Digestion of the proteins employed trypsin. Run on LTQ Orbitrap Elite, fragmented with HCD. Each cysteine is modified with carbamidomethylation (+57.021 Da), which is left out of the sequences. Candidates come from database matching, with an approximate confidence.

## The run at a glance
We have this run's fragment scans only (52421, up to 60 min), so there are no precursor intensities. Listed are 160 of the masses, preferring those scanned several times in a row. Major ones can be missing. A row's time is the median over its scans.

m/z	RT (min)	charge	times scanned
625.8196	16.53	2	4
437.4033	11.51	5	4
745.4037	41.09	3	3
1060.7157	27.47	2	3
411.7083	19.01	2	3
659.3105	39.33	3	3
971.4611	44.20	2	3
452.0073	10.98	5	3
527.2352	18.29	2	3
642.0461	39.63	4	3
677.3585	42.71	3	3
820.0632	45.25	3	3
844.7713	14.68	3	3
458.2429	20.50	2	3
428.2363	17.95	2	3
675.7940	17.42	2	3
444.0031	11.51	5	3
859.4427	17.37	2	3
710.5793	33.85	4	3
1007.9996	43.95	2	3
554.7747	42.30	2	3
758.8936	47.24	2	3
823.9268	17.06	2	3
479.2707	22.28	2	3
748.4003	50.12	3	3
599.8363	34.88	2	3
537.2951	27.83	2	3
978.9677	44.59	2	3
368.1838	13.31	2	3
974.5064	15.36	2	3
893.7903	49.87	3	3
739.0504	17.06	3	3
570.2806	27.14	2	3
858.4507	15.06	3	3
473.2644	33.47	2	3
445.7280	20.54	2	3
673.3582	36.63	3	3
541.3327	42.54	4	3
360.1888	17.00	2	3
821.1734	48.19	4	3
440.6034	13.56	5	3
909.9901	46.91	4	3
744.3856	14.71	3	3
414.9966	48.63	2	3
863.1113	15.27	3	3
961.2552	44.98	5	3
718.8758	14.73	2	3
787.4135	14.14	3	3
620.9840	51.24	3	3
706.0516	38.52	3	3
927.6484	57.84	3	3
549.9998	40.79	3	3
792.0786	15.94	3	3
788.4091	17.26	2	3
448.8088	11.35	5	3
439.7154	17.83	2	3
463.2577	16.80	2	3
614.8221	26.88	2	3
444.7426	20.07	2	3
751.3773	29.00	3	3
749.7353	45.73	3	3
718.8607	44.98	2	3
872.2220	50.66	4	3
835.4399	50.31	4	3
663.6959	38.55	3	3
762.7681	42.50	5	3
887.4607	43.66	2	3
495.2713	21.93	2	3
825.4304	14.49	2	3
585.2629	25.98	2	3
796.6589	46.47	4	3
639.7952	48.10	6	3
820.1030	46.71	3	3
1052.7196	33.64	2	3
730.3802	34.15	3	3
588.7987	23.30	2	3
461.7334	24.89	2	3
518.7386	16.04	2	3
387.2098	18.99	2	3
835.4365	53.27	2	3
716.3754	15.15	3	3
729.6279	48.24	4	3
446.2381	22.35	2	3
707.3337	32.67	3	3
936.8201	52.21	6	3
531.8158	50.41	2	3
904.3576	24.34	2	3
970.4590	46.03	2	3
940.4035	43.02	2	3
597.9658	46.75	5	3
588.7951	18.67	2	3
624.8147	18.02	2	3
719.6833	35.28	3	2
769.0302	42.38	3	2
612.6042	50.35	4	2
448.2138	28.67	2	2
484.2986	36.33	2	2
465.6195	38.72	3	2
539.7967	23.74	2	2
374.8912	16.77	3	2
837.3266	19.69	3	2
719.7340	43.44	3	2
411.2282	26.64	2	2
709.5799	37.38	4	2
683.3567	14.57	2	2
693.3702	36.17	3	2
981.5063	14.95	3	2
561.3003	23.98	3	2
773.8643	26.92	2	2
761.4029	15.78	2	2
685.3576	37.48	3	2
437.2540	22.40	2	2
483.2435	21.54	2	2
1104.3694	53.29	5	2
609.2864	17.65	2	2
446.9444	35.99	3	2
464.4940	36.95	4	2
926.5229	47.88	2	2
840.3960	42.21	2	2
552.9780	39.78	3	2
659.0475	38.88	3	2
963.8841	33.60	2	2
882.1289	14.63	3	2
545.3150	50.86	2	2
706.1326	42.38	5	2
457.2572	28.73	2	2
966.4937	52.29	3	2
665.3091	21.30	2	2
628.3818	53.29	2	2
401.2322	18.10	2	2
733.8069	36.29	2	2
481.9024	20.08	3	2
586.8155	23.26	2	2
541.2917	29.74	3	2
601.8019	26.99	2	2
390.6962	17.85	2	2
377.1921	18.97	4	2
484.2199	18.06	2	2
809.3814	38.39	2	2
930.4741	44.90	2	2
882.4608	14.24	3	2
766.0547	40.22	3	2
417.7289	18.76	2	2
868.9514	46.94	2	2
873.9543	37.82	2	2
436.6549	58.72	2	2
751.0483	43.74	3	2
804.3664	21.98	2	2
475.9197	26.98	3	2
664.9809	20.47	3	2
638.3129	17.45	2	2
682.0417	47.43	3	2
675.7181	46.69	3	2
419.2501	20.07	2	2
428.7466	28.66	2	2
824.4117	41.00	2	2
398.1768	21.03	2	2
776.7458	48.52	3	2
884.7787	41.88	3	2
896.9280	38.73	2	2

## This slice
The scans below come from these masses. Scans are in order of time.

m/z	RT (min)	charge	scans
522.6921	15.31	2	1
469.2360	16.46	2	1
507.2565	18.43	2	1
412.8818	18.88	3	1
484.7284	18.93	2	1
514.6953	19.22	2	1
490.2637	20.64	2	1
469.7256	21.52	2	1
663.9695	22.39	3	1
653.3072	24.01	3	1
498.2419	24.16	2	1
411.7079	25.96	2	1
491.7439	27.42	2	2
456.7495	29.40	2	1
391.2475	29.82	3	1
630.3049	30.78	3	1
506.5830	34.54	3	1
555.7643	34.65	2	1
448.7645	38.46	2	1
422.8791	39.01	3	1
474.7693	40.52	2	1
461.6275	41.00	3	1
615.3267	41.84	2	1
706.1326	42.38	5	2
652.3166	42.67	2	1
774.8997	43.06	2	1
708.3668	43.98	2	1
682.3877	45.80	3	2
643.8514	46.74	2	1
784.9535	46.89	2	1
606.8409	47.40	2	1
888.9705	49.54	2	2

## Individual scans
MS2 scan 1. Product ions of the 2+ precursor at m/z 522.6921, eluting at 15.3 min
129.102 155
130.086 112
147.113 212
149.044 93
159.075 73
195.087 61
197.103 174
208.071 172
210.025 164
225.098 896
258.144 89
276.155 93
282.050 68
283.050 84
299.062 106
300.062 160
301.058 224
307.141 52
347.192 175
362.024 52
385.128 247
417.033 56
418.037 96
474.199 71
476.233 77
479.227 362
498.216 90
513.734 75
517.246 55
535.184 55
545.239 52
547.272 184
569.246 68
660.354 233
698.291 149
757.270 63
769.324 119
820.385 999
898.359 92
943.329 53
Assignments:
147.11: y1 +K
307.14: y2 +C
757.27: y6
943.33: y8 +GE
159.08: b2 +TG
129.10: y1-H2O
130.09: y1-NH3
First choice: TGEGMM(ox)DCK
P(correct): 50%
Could also be: TGEGM(ox)MDCK, probability 40%
The site of the modification is ambiguous.

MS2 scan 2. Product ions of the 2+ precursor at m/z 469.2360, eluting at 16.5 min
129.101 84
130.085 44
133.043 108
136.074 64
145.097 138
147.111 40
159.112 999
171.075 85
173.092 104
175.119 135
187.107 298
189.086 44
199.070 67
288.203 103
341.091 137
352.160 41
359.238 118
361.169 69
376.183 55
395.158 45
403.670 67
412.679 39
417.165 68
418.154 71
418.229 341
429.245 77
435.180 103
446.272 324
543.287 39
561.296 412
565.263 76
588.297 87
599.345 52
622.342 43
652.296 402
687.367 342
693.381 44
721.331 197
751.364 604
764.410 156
Assignments:
147.11: y1 +K
418.23: y4 +PSS
565.26: y5 +M(ox)
652.30: y6 +S
751.36: y7 +V
376.18: y7++
187.11: b2 +SV
129.10: y1-H2O
130.09: y1-NH3
588.30: y6-CH4SO
687.37: y7-CH4SO
159.11: a2
First choice: SVVSM(ox)PSSK
P(correct): 99%

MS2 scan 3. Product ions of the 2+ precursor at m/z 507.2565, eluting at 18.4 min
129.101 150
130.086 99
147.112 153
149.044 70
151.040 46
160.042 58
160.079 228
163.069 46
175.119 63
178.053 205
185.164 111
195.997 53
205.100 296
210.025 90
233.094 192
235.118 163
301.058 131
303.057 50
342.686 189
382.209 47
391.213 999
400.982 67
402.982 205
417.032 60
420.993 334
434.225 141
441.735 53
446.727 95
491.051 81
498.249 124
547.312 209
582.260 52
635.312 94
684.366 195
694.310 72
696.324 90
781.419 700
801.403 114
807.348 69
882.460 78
Assignments:
147.11: y1 +K
434.23: y4 +SAE
547.31: y5 +I
684.37: y6 +H
342.69: y6++
781.42: y7 +P
391.21: y7++
882.46: y8 +T
441.74: y8++
233.09: b2 +MT
129.10: y1-H2O
130.09: y1-NH3
382.21: y7-H2O++
205.10: a2
498.25: prec-H2O++
235.12: internal PH
635.31: internal PHISAE
First choice: MTPHISAEK
P(correct): 99%

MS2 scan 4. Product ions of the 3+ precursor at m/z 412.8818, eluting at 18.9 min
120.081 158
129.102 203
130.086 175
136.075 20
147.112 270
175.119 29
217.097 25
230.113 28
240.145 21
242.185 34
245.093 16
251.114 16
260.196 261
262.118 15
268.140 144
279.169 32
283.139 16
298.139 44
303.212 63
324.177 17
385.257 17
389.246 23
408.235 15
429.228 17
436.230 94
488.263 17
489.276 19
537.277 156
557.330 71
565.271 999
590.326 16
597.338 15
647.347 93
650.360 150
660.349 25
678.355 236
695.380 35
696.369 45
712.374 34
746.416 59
Assignments:
175.12: y1 +R
303.21: y2 +K
489.28: y4 +AD
590.33: y5 +T
647.35: y6 +G
324.18: y6++
746.42: y7 +V
488.26: y9++ +TQ
262.12: b2 +FN
429.23: y8-NH3++
245.09: b2-NH3
120.08: Imm-F
First choice: FNTQVGTADKR
P(correct): 90%

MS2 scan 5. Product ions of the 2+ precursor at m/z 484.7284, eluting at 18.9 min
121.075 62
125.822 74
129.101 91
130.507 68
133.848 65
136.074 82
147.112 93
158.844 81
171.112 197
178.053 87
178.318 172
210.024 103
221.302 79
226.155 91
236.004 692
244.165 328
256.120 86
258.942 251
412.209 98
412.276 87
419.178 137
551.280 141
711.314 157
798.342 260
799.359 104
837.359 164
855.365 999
Assignments:
147.11: y1 +K
244.17: y2 +P
551.28: y5 +SGY
711.31: y6 +C
798.34: y7 +S
855.37: y8 +G
171.11: b2 +IG
129.10: y1-H2O
226.16: y2-H2O
837.36: y8-H2O
419.18: y8-H2O++
136.07: Imm-Y
First choice: IGSCSGYPK
P(correct): 99%

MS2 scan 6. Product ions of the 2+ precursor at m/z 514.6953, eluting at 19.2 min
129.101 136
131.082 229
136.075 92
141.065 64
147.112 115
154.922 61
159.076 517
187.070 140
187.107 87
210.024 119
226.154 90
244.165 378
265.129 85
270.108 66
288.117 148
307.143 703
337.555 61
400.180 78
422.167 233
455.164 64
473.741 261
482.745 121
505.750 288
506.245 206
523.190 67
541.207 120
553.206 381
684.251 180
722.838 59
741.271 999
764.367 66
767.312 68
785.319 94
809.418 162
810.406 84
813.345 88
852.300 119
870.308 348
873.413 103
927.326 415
Assignments:
147.11: y1 +K
307.14: y2 +C
422.17: y3 +D
553.21: y4 +M
684.25: y5 +M
741.27: y6 +G
870.31: y7 +E
927.33: y8 +G
159.08: b2 +TG
288.12: b3 +E
129.10: y1-H2O
852.30: y7-H2O
455.16: y8-H2O++
141.07: b2-H2O
270.11: b3-H2O
131.08: a2
187.07: internal GE
First choice: TGEGMMDCK
P(correct): 99%

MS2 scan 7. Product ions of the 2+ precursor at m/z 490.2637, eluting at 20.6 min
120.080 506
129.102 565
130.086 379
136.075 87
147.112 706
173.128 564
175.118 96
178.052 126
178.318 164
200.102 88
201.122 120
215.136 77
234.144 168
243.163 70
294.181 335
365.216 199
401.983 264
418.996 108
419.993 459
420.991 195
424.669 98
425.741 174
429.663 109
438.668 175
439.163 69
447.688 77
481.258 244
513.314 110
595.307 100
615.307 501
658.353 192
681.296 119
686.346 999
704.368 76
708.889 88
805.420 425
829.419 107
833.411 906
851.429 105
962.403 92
Assignments:
147.11: y1 +K
294.18: y2 +F
365.22: y3 +A
595.31: y5 +TE
425.74: y7++ +RV
615.31: b5
686.35: b6 +A
833.41: b7 +F
129.10: y1-H2O
130.09: y1-NH3
658.35: a6
805.42: a7
481.26: prec-H2O++
173.13: internal VT-CO
201.12: internal VT
120.08: Imm-F
First choice: ERVTEAFK
P(correct): 85%

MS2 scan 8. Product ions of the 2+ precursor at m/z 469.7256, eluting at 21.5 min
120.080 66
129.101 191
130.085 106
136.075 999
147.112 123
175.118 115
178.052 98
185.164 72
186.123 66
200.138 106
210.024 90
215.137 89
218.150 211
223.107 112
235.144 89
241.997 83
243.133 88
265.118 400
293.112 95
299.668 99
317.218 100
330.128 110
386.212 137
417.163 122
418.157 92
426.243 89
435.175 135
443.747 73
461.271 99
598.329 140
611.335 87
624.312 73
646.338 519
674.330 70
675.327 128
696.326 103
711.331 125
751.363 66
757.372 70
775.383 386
Assignments:
147.11: y1 +K
218.15: y2 +A
317.22: y3 +V
646.34: y6 +DDV
775.38: y7 +E
293.11: b2 +YE
129.10: y1-H2O
130.09: y1-NH3
200.14: y2-H2O
757.37: y7-H2O
265.12: a2
330.13: internal DDV
136.08: Imm-Y
First choice: YEDDVVAK
P(correct): 99%

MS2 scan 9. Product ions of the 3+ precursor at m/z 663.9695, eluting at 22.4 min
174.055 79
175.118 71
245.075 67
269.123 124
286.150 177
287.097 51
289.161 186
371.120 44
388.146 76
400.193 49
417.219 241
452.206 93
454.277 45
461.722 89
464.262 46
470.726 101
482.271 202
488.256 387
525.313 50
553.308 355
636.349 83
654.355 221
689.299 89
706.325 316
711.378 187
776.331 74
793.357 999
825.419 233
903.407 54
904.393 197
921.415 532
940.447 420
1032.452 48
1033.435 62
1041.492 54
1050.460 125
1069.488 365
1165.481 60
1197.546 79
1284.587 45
Assignments:
175.12: y1 +R
289.16: y2 +N
417.22: y3 +Q
488.26: y4 +A
706.33: y5 +W(diox)
793.36: y6 +S
921.42: y7 +Q
1050.46: y8 +E
1165.48: y9 +D
286.15: b2 +ER
482.27: b4 +PV
553.31: b5 +A
654.36: b6 +T
711.38: b7 +G
825.42: b8 +N
940.45: b9 +D
470.73: b9++
1069.49: b10 +E
1197.55: b11 +Q
1284.59: b12 +S
400.19: y3-NH3
689.30: y5-NH3
776.33: y6-NH3
903.41: y7-H2O
904.39: y7-NH3
452.21: y7-H2O++
1032.45: y8-H2O
1033.44: y8-NH3
269.12: b2-NH3
464.26: b4-H2O
636.35: b6-H2O
461.72: b9-H2O++
454.28: a4
525.31: a5
1041.49: a10
245.08: internal DE
287.10: internal GND
388.15: internal TGND
First choice: ERPVATGNDEQSW(diox)AQNR
P(correct): 90%

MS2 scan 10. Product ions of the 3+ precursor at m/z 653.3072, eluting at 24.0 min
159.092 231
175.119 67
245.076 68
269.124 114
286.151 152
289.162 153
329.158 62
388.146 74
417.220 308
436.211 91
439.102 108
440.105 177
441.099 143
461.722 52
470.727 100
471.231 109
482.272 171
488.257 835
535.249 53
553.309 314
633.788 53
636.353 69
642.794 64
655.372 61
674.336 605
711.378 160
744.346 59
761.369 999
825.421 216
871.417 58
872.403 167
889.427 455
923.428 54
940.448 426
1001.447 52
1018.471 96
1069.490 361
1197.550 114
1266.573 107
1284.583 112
Compared with scan 9, the neutral mass is about 31.99 Da lighter. Recurring here: that scan's b9++, b10, b11, b12, y1, y2, y3 and y4. Shifted by that mass: that scan's y5 to 674.34, y6 to 761.37, y7 to 889.43, y8 to 1018.47.
Assignments:
175.12: y1 +R
289.16: y2 +N
417.22: y3 +Q
488.26: y4 +A
674.34: y5 +W
761.37: y6 +S
889.43: y7 +Q
1018.47: y8 +E
286.15: b2 +ER
482.27: b4 +PV
553.31: b5 +A
711.38: b7 +TG
825.42: b8 +N
940.45: b9 +D
470.73: b9++
1069.49: b10 +E
535.25: b10++
1197.55: b11 +Q
1284.58: b12 +S
642.79: b12++
471.23: y4-NH3
329.16: y5-NH3++
744.35: y6-NH3
871.42: y7-H2O
872.40: y7-NH3
436.21: y7-H2O++
1001.45: y8-NH3
269.12: b2-NH3
923.43: b9-NH3
461.72: b9-H2O++
1266.57: b12-H2O
633.79: b12-H2O++
245.08: internal DE
388.15: internal TGND
159.09: Imm-W
First choice: ERPVATGNDEQSWAQNR
P(correct): 99%

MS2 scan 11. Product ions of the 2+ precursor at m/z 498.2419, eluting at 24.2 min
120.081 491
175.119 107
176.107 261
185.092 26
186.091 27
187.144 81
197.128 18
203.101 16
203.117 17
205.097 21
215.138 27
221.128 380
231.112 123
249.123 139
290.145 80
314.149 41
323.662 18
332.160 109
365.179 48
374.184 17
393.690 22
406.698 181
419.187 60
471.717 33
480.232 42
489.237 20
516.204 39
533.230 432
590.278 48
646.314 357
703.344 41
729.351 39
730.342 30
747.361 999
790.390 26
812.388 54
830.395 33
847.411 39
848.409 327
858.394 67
Assignments:
175.12: y1 +R
290.15: y2 +D
419.19: y3 +E
533.23: y4 +N
646.31: y5 +L
323.66: y5++
747.36: y6 +T
374.18: y6++
848.41: y7 +T
249.12: b2 +FT
516.20: y4-NH3
729.35: y6-H2O
365.18: y6-H2O++
830.40: y7-H2O
231.11: b2-H2O
332.16: b3-H2O
221.13: a2
489.24: prec-H2O++
185.09: internal TT-H2O
187.14: internal TL-CO
197.13: internal TL-H2O
203.10: internal TT
215.14: internal TL
120.08: Imm-F
First choice: FTTLNEDR
P(correct): 99%

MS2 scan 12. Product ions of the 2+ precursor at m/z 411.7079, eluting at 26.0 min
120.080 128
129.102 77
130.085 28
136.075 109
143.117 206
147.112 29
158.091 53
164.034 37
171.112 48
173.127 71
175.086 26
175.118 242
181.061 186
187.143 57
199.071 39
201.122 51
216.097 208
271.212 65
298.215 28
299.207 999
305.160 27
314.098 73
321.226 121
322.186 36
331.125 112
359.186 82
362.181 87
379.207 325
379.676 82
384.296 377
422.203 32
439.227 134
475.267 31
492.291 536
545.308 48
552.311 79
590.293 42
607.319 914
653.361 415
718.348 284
Assignments:
175.12: y1 +R
322.19: y2 +F
379.21: y3 +G
492.29: y4 +L
607.32: y5 +D
216.10: b2 +SQ
331.13: b3 +D
158.09: y1-NH3
305.16: y2-NH3
362.18: y3-NH3
475.27: y4-NH3
590.29: y5-NH3
718.35: y6-NH3
359.19: y6-H2O++
199.07: b2-NH3
314.10: b3-NH3
143.12: internal LG-CO
171.11: internal LG
120.08: Imm-F
First choice: SQDLGFR
P(correct): 99%

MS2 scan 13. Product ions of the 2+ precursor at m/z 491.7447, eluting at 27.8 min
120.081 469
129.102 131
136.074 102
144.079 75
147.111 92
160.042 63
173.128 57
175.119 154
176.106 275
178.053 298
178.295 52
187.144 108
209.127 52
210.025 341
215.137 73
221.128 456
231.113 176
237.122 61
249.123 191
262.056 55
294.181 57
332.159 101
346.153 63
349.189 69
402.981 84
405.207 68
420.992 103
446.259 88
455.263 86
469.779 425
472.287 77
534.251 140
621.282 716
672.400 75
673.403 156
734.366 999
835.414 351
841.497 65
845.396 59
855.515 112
Assignments:
175.12: y1 +R
405.21: y3 +TE
534.25: y4 +E
621.28: y5 +S
734.37: y6 +L
835.41: y7 +T
249.12: b2 +FT
231.11: b2-H2O
221.13: a2
187.14: internal TL-CO
215.14: internal TL
120.08: Imm-F
First choice: FTLSETER
P(correct): 99%

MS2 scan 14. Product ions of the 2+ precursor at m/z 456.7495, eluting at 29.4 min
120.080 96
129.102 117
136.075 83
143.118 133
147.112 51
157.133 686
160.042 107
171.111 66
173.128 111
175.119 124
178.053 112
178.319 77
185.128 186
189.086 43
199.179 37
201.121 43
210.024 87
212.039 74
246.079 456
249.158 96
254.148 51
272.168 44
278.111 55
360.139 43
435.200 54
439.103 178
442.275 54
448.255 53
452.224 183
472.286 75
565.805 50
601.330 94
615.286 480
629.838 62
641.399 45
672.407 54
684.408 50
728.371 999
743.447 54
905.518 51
Assignments:
175.12: y1 +R
452.22: y3 +NY
615.29: y4 +Y
728.37: y5 +L
185.13: b2 +AI
435.20: y3-NH3
157.13: a2
278.11: internal YN
136.08: Imm-Y
First choice: AILYNYR
P(correct): 70%

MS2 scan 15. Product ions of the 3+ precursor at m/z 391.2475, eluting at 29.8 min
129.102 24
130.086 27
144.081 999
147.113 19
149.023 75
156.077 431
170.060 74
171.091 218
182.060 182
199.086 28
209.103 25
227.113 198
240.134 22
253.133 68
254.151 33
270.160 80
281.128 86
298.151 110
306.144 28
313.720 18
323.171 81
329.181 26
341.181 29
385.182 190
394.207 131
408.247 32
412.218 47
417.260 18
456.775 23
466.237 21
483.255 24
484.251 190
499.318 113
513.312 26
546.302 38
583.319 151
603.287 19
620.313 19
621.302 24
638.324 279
Assignments:
147.11: y1 +K
313.72: y5++
417.26: b3 +RIF
546.30: b4 +E
408.25: b6++ +IR
456.78: b7++ +P
513.31: b8++ +I
129.10: y1-H2O
130.09: y1-NH3
499.32: y8-H2O++
First choice: RIFEIRPIK
P(correct): 90%

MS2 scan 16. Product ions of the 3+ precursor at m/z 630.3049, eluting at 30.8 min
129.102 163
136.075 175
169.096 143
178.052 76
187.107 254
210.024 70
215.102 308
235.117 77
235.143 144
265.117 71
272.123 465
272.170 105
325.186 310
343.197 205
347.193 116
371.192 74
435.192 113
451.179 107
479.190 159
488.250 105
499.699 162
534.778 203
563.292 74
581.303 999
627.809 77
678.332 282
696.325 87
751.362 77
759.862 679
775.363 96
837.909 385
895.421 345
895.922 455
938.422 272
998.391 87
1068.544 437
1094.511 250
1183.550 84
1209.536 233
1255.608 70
Assignments:
347.19: y3 +AEK
581.30: y5 +PH
696.33: y6 +D
1068.54: y9 +PFK
534.78: y9++
627.81: y11++ +AD
678.33: y12++ +T
759.86: y13++ +Y
837.91: y15++ +GV
895.42: y16++ +D
215.10: b2 +VD
272.12: b3 +G
371.19: b4 +V
129.10: y1-H2O
563.29: y5-H2O
187.11: a2
343.20: a4
235.12: internal PH
265.12: internal YT
451.18: internal YTAD
488.25: internal DPFK
136.08: Imm-Y
895.92: y16++ isotope
First choice: VDGVYTADPFKDPHAEK
P(correct): 99%

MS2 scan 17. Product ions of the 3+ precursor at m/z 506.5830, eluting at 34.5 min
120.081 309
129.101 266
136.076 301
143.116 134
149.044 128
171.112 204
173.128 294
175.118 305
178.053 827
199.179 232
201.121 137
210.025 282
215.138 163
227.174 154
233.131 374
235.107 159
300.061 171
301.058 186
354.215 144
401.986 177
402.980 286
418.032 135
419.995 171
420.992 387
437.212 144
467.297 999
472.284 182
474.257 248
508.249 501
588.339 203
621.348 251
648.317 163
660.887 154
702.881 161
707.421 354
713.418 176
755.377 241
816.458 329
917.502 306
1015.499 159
Assignments:
175.12: y1 +R
755.38: y6
1015.50: y8 +PY
508.25: y8++
233.13: a2
136.08: Imm-Y
First choice: M(ox)LELPYNSLHER
P(correct): 85%

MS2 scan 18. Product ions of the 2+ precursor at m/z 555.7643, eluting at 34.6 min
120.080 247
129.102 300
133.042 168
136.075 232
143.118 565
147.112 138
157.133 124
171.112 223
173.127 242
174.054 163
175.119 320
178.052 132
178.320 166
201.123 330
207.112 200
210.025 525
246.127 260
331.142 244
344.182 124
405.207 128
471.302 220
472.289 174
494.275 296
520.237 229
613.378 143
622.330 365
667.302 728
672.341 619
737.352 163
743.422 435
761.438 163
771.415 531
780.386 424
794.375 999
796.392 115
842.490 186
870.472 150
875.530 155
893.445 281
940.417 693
Assignments:
175.12: y1 +R
405.21: y3 +TE
520.24: y4 +D
667.30: y5 +F
780.39: y6 +I
940.42: y7 +C
171.11: b2 +VA
331.14: b3 +C
143.12: a2
120.08: Imm-F
133.04: Imm-C(cam)
First choice: VACIFDTER
P(correct): 99%

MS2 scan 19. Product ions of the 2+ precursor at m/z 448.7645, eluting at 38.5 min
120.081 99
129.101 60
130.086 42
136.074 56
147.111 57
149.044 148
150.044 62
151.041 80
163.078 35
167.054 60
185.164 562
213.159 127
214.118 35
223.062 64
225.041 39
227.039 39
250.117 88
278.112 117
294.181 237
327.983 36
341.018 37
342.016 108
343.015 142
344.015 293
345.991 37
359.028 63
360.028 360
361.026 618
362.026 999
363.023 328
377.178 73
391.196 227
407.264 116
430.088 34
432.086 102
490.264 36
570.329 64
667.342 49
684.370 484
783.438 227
Assignments:
147.11: y1 +K
294.18: y2 +F
407.26: y3 +L
570.33: y4 +Y
684.37: y5 +N
783.44: y6 +V
213.16: b2 +LV
490.26: b4 +NY
129.10: y1-H2O
130.09: y1-NH3
667.34: y5-NH3
185.16: a2
377.18: internal VNY
391.20: internal NYL
120.08: Imm-F
136.07: Imm-Y
First choice: LVNYLFK
P(correct): 99%

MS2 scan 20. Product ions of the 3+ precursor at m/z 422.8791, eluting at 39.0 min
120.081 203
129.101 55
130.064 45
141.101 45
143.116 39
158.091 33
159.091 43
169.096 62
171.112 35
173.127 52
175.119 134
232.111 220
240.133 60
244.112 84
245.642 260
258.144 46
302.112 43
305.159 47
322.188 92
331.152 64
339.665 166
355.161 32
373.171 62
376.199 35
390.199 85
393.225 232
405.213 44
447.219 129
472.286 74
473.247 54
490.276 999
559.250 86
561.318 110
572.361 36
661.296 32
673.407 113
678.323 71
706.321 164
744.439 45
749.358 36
Assignments:
175.12: y1 +R
322.19: y2 +F
393.23: y3 +A
490.28: y4 +P
245.64: y4++
561.32: y5 +A
258.14: b2 +KE
373.17: b3 +D
559.25: b4 +W
706.32: b5 +F
158.09: y1-NH3
305.16: y2-NH3
376.20: y3-NH3
473.25: y4-NH3
240.13: b2-H2O
355.16: b3-H2O
678.32: a5
141.10: internal AP-CO
169.10: internal AP
302.11: internal DW
120.08: Imm-F
159.09: Imm-W
First choice: KEDWFAPAFR
P(correct): 99%

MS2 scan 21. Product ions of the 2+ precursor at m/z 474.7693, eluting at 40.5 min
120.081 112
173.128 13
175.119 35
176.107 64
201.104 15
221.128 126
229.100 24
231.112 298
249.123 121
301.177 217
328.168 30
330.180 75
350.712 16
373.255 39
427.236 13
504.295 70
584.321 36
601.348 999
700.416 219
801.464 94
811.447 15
Assignments:
175.12: y1 +R
373.26: y3 +VV
504.30: y4 +M
601.35: y5 +P
301.18: y5++
700.42: y6 +V
350.71: y6++
801.46: y7 +T
249.12: b2 +FT
584.32: y5-NH3
231.11: b2-H2O
330.18: b3-H2O
427.24: b4-H2O
221.13: a2
201.10: internal PM-CO
229.10: internal PM
328.17: internal VPM
120.08: Imm-F
First choice: FTVPMVVR
P(correct): 99%

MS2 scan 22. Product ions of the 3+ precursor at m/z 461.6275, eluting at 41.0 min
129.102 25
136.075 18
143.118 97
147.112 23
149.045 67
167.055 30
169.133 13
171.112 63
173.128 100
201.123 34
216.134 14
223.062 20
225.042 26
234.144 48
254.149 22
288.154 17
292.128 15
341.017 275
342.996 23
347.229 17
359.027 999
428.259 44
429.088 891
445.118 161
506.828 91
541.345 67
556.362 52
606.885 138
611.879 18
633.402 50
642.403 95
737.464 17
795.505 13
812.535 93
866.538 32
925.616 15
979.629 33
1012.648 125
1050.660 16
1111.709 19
Assignments: -
First choice: no reliable match

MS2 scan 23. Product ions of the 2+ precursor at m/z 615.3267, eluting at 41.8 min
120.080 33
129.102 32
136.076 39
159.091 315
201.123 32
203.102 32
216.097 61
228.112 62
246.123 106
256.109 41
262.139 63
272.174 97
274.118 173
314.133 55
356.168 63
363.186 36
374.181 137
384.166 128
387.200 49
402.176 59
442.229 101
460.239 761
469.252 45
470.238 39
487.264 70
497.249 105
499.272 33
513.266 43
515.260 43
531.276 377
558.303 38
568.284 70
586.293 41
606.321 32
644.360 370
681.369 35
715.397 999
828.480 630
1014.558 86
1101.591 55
Assignments:
262.14: y2 +DK
363.19: y3 +T
460.24: y4 +P
531.28: y5 +A
644.36: y6 +L
715.40: y7 +A
828.48: y8 +L
1014.56: y9 +W
1101.59: y10 +S
216.10: b3 +GAS
402.18: b4 +W
515.26: b5 +L
586.29: b6 +A
129.10: y1-H2O
442.23: y4-H2O
513.27: y5-H2O
499.27: y9-NH3++
384.17: b4-H2O
497.25: b5-H2O
568.28: b6-H2O
681.37: b7-H2O
374.18: a4
487.26: a5
558.30: a6
606.32: prec-H2O++
246.12: internal SW-CO
256.11: internal SW-H2O
274.12: internal SW
314.13: internal PTD
387.20: internal SWL
159.09: Imm-W
First choice: GASWLALAPTDK
P(correct): 99%

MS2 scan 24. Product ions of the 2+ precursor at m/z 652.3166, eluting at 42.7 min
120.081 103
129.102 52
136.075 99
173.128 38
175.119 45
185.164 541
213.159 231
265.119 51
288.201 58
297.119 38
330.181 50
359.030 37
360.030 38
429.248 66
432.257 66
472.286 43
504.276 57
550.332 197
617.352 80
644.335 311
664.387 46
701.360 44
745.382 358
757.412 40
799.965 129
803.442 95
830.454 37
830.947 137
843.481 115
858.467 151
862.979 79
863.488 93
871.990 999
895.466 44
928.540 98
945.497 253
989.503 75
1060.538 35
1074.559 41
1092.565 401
Assignments:
175.12: y1 +R
288.20: y2 +L
504.28: y4 +TD
617.35: y5 +L
803.44: y6 +W
989.50: y8 +GE
1060.54: y9 +A
297.12: b3-H2O
First choice: ENAGEWLTDLR
P(correct): 90%

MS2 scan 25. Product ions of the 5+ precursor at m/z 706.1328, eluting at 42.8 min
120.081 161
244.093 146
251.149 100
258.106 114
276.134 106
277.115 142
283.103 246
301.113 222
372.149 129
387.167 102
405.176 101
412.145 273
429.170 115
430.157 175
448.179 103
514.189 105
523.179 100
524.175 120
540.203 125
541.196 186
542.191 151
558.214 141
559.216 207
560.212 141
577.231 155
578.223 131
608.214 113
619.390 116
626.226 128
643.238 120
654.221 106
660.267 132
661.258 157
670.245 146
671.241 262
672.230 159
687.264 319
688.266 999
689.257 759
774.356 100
Assignments: -
First choice: unassigned

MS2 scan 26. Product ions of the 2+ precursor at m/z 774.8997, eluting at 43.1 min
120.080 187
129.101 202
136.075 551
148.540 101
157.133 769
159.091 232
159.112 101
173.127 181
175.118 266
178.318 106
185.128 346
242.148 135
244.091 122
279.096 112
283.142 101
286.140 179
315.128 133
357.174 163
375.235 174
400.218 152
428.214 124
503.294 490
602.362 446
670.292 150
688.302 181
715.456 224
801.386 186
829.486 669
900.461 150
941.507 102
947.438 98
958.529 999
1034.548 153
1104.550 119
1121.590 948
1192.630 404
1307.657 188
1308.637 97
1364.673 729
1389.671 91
Assignments:
175.12: y1 +R
375.24: y3 +TV
503.29: y4 +Q
602.36: y5 +V
829.49: y7 +NL
958.53: y8 +E
1121.59: y9 +Y
1192.63: y10 +A
1307.66: y11 +D
1364.67: y12 +G
185.13: b2 +AL
242.15: b3 +G
357.17: b4 +D
428.21: b5 +A
947.44: b9
941.51: y8-NH3
1104.55: y9-NH3
157.13: a2
400.22: a5
244.09: internal EN
286.14: internal LGD
136.08: Imm-Y
First choice: ALGDAYENLVQTVR
P(correct): 99%

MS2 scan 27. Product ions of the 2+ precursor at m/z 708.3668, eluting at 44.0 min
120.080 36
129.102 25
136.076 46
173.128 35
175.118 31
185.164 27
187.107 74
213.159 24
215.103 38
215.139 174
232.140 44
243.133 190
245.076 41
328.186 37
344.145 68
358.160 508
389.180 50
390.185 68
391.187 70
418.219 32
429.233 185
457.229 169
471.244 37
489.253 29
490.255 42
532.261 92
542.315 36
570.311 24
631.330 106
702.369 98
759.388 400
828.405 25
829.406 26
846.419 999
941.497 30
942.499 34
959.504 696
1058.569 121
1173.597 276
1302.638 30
Assignments:
175.12: y1 +R
232.14: y2 +G
418.22: y3 +W
532.26: y4 +N
631.33: y5 +V
702.37: y6 +A
759.39: y7 +G
846.42: y8 +S
959.50: y9 +L
1058.57: y10 +V
1173.60: y11 +D
1302.64: y12 +E
243.13: b2 +LE
358.16: b3 +D
457.23: b4 +V
570.31: b5 +L
828.41: y8-H2O
941.50: y9-H2O
215.14: a2
429.23: a4
542.32: a5
185.16: internal VL-CO
187.11: internal DV-CO
213.16: internal VL
215.10: internal DV
245.08: internal ED
328.19: internal DVL
344.15: internal EDV
829.41: y8-H2O isotope
942.50: y9-H2O isotope
First choice: LEDVLSGAVNWGR
P(correct): 99%

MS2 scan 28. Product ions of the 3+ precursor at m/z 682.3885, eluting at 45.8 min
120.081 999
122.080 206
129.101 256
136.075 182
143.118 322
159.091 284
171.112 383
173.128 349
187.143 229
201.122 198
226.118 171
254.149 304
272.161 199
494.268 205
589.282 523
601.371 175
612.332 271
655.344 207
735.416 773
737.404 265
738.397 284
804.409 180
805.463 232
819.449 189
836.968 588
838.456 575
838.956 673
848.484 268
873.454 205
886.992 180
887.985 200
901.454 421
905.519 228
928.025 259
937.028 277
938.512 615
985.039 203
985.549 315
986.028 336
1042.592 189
Assignments:
494.27: y4
735.42: y7 +GAL
848.48: y8 +L
601.37: b5
136.08: Imm-Y
First choice: KPYLVPIGGSNALGALGYVR
P(correct): 50%
Could also be: KPYLVPIGGSNAIGALGYVR, probability 5%
I/L variants: identical fragment masses.

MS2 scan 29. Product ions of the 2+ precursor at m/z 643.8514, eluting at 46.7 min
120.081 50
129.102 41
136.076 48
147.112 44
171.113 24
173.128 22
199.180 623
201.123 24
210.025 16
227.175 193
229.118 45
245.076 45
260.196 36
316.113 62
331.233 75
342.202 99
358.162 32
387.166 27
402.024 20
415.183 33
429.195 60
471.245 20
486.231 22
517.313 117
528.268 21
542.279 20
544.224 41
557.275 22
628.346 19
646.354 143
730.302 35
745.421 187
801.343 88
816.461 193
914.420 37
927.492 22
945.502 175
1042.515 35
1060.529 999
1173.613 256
Assignments:
147.11: y1 +K
260.20: y2 +L
331.23: y3 +A
517.31: y4 +W
646.35: y5 +E
745.42: y6 +V
816.46: y7 +A
945.50: y8 +E
1060.53: y9 +D
1173.61: y10 +L
227.18: b2 +IL
342.20: b3 +D
471.25: b4 +E
542.28: b5 +A
129.10: y1-H2O
628.35: y5-H2O
927.49: y8-H2O
1042.52: y9-H2O
199.18: a2
171.11: internal AV
201.12: internal LD-CO
229.12: internal LD
245.08: internal DE
316.11: internal DEA
358.16: internal LDE
387.17: internal EWA
415.18: internal DEAV
429.20: internal LDEA
486.23: internal AVEW
First choice: ILDEAVEWALK
P(correct): 99%

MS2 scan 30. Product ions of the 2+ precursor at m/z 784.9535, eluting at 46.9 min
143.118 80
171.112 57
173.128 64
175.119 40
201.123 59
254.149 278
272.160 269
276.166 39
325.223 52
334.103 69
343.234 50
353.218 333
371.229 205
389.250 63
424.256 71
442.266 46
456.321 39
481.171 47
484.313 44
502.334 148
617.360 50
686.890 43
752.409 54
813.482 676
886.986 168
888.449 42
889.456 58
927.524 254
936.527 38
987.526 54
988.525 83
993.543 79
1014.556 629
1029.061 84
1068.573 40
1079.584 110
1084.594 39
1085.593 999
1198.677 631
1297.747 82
Assignments:
175.12: y1 +R
276.17: y2 +T
389.25: y3 +I
502.33: y4 +I
617.36: y5 +D
813.48: y7 +PV
927.52: y8 +N
1014.56: y9 +S
1085.59: y10 +A
1198.68: y11 +I
1297.75: y12 +V
171.11: b2 +GI
272.16: b3 +T
371.23: b4 +V
484.31: b5 +I
1068.57: y10-NH3
254.15: b3-H2O
353.22: b4-H2O
143.12: a2
343.23: a4
173.13: internal TV-CO
201.12: internal TV
First choice: GITVIASNPVDIITR
P(correct): 99%

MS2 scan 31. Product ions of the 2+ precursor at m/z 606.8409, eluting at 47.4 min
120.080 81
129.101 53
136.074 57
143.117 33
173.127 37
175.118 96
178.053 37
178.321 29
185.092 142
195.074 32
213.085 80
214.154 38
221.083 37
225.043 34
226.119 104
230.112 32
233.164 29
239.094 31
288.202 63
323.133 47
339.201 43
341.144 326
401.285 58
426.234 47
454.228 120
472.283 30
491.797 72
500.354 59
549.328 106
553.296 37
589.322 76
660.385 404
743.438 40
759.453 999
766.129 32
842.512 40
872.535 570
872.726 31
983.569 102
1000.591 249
Assignments:
175.12: y1 +R
288.20: y2 +L
401.29: y3 +L
500.35: y4 +V
660.39: y5 +C
759.45: y6 +V
872.54: y7 +I
1000.59: y8 +Q
549.33: y9++ +P
213.09: b2 +DP
341.14: b3 +Q
454.23: b4 +I
553.30: b5 +V
983.57: y8-NH3
195.07: b2-H2O
323.13: b3-H2O
185.09: a2
426.23: a4
226.12: internal PQ
339.20: internal PQI
First choice: DPQIVCVLLR
P(correct): 99%

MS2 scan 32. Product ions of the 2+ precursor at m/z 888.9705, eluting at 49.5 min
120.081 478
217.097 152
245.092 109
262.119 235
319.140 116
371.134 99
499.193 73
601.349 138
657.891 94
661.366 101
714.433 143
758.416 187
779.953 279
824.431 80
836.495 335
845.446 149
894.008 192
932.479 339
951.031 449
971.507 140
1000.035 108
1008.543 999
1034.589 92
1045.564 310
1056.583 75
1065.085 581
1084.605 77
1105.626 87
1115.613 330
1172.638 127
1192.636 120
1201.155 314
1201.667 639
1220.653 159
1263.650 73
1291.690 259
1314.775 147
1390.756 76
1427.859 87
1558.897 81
Assignments:
1034.59: y9
1105.63: y10 +A
1220.65: y11 +D
1291.69: y12 +A
1390.76: y13 +V
120.08: Imm-F
First choice: LDGTVADATLLQDGFLK
P(correct): 90%

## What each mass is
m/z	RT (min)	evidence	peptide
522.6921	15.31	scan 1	TGEGMM(ox)DCK (site uncertain)
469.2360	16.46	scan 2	SVVSM(ox)PSSK
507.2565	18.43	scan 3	MTPHISAEK
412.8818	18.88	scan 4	FNTQVGTADKR
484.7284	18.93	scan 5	IGSCSGYPK
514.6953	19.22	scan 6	TGEGMMDCK
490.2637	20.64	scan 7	ERVTEAFK
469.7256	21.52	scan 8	YEDDVVAK
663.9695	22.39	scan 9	ERPVATGNDEQSW(diox)AQNR
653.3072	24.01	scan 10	ERPVATGNDEQSWAQNR
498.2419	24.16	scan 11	FTTLNEDR
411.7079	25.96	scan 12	SQDLGFR
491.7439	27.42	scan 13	FTLSETER
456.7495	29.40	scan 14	AILYNYR (uncertain)
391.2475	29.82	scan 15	RIFEIRPIK
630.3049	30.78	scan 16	VDGVYTADPFKDPHAEK
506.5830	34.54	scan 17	M(ox)LELPYNSLHER
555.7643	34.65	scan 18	VACIFDTER
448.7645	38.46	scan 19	LVNYLFK
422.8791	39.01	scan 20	KEDWFAPAFR
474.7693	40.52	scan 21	FTVPMVVR
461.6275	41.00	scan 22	unlabelled
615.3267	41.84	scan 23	GASWLALAPTDK
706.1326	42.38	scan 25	unlabelled
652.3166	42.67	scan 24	ENAGEWLTDLR
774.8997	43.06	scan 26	ALGDAYENLVQTVR
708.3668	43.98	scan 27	LEDVLSGAVNWGR
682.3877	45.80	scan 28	KPYLVPIGGSNALGALGYVR (uncertain)
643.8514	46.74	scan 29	ILDEAVEWALK
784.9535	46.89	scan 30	GITVIASNPVDIITR
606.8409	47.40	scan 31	DPQIVCVLLR
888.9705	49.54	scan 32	LDGTVADATLLQDGFLK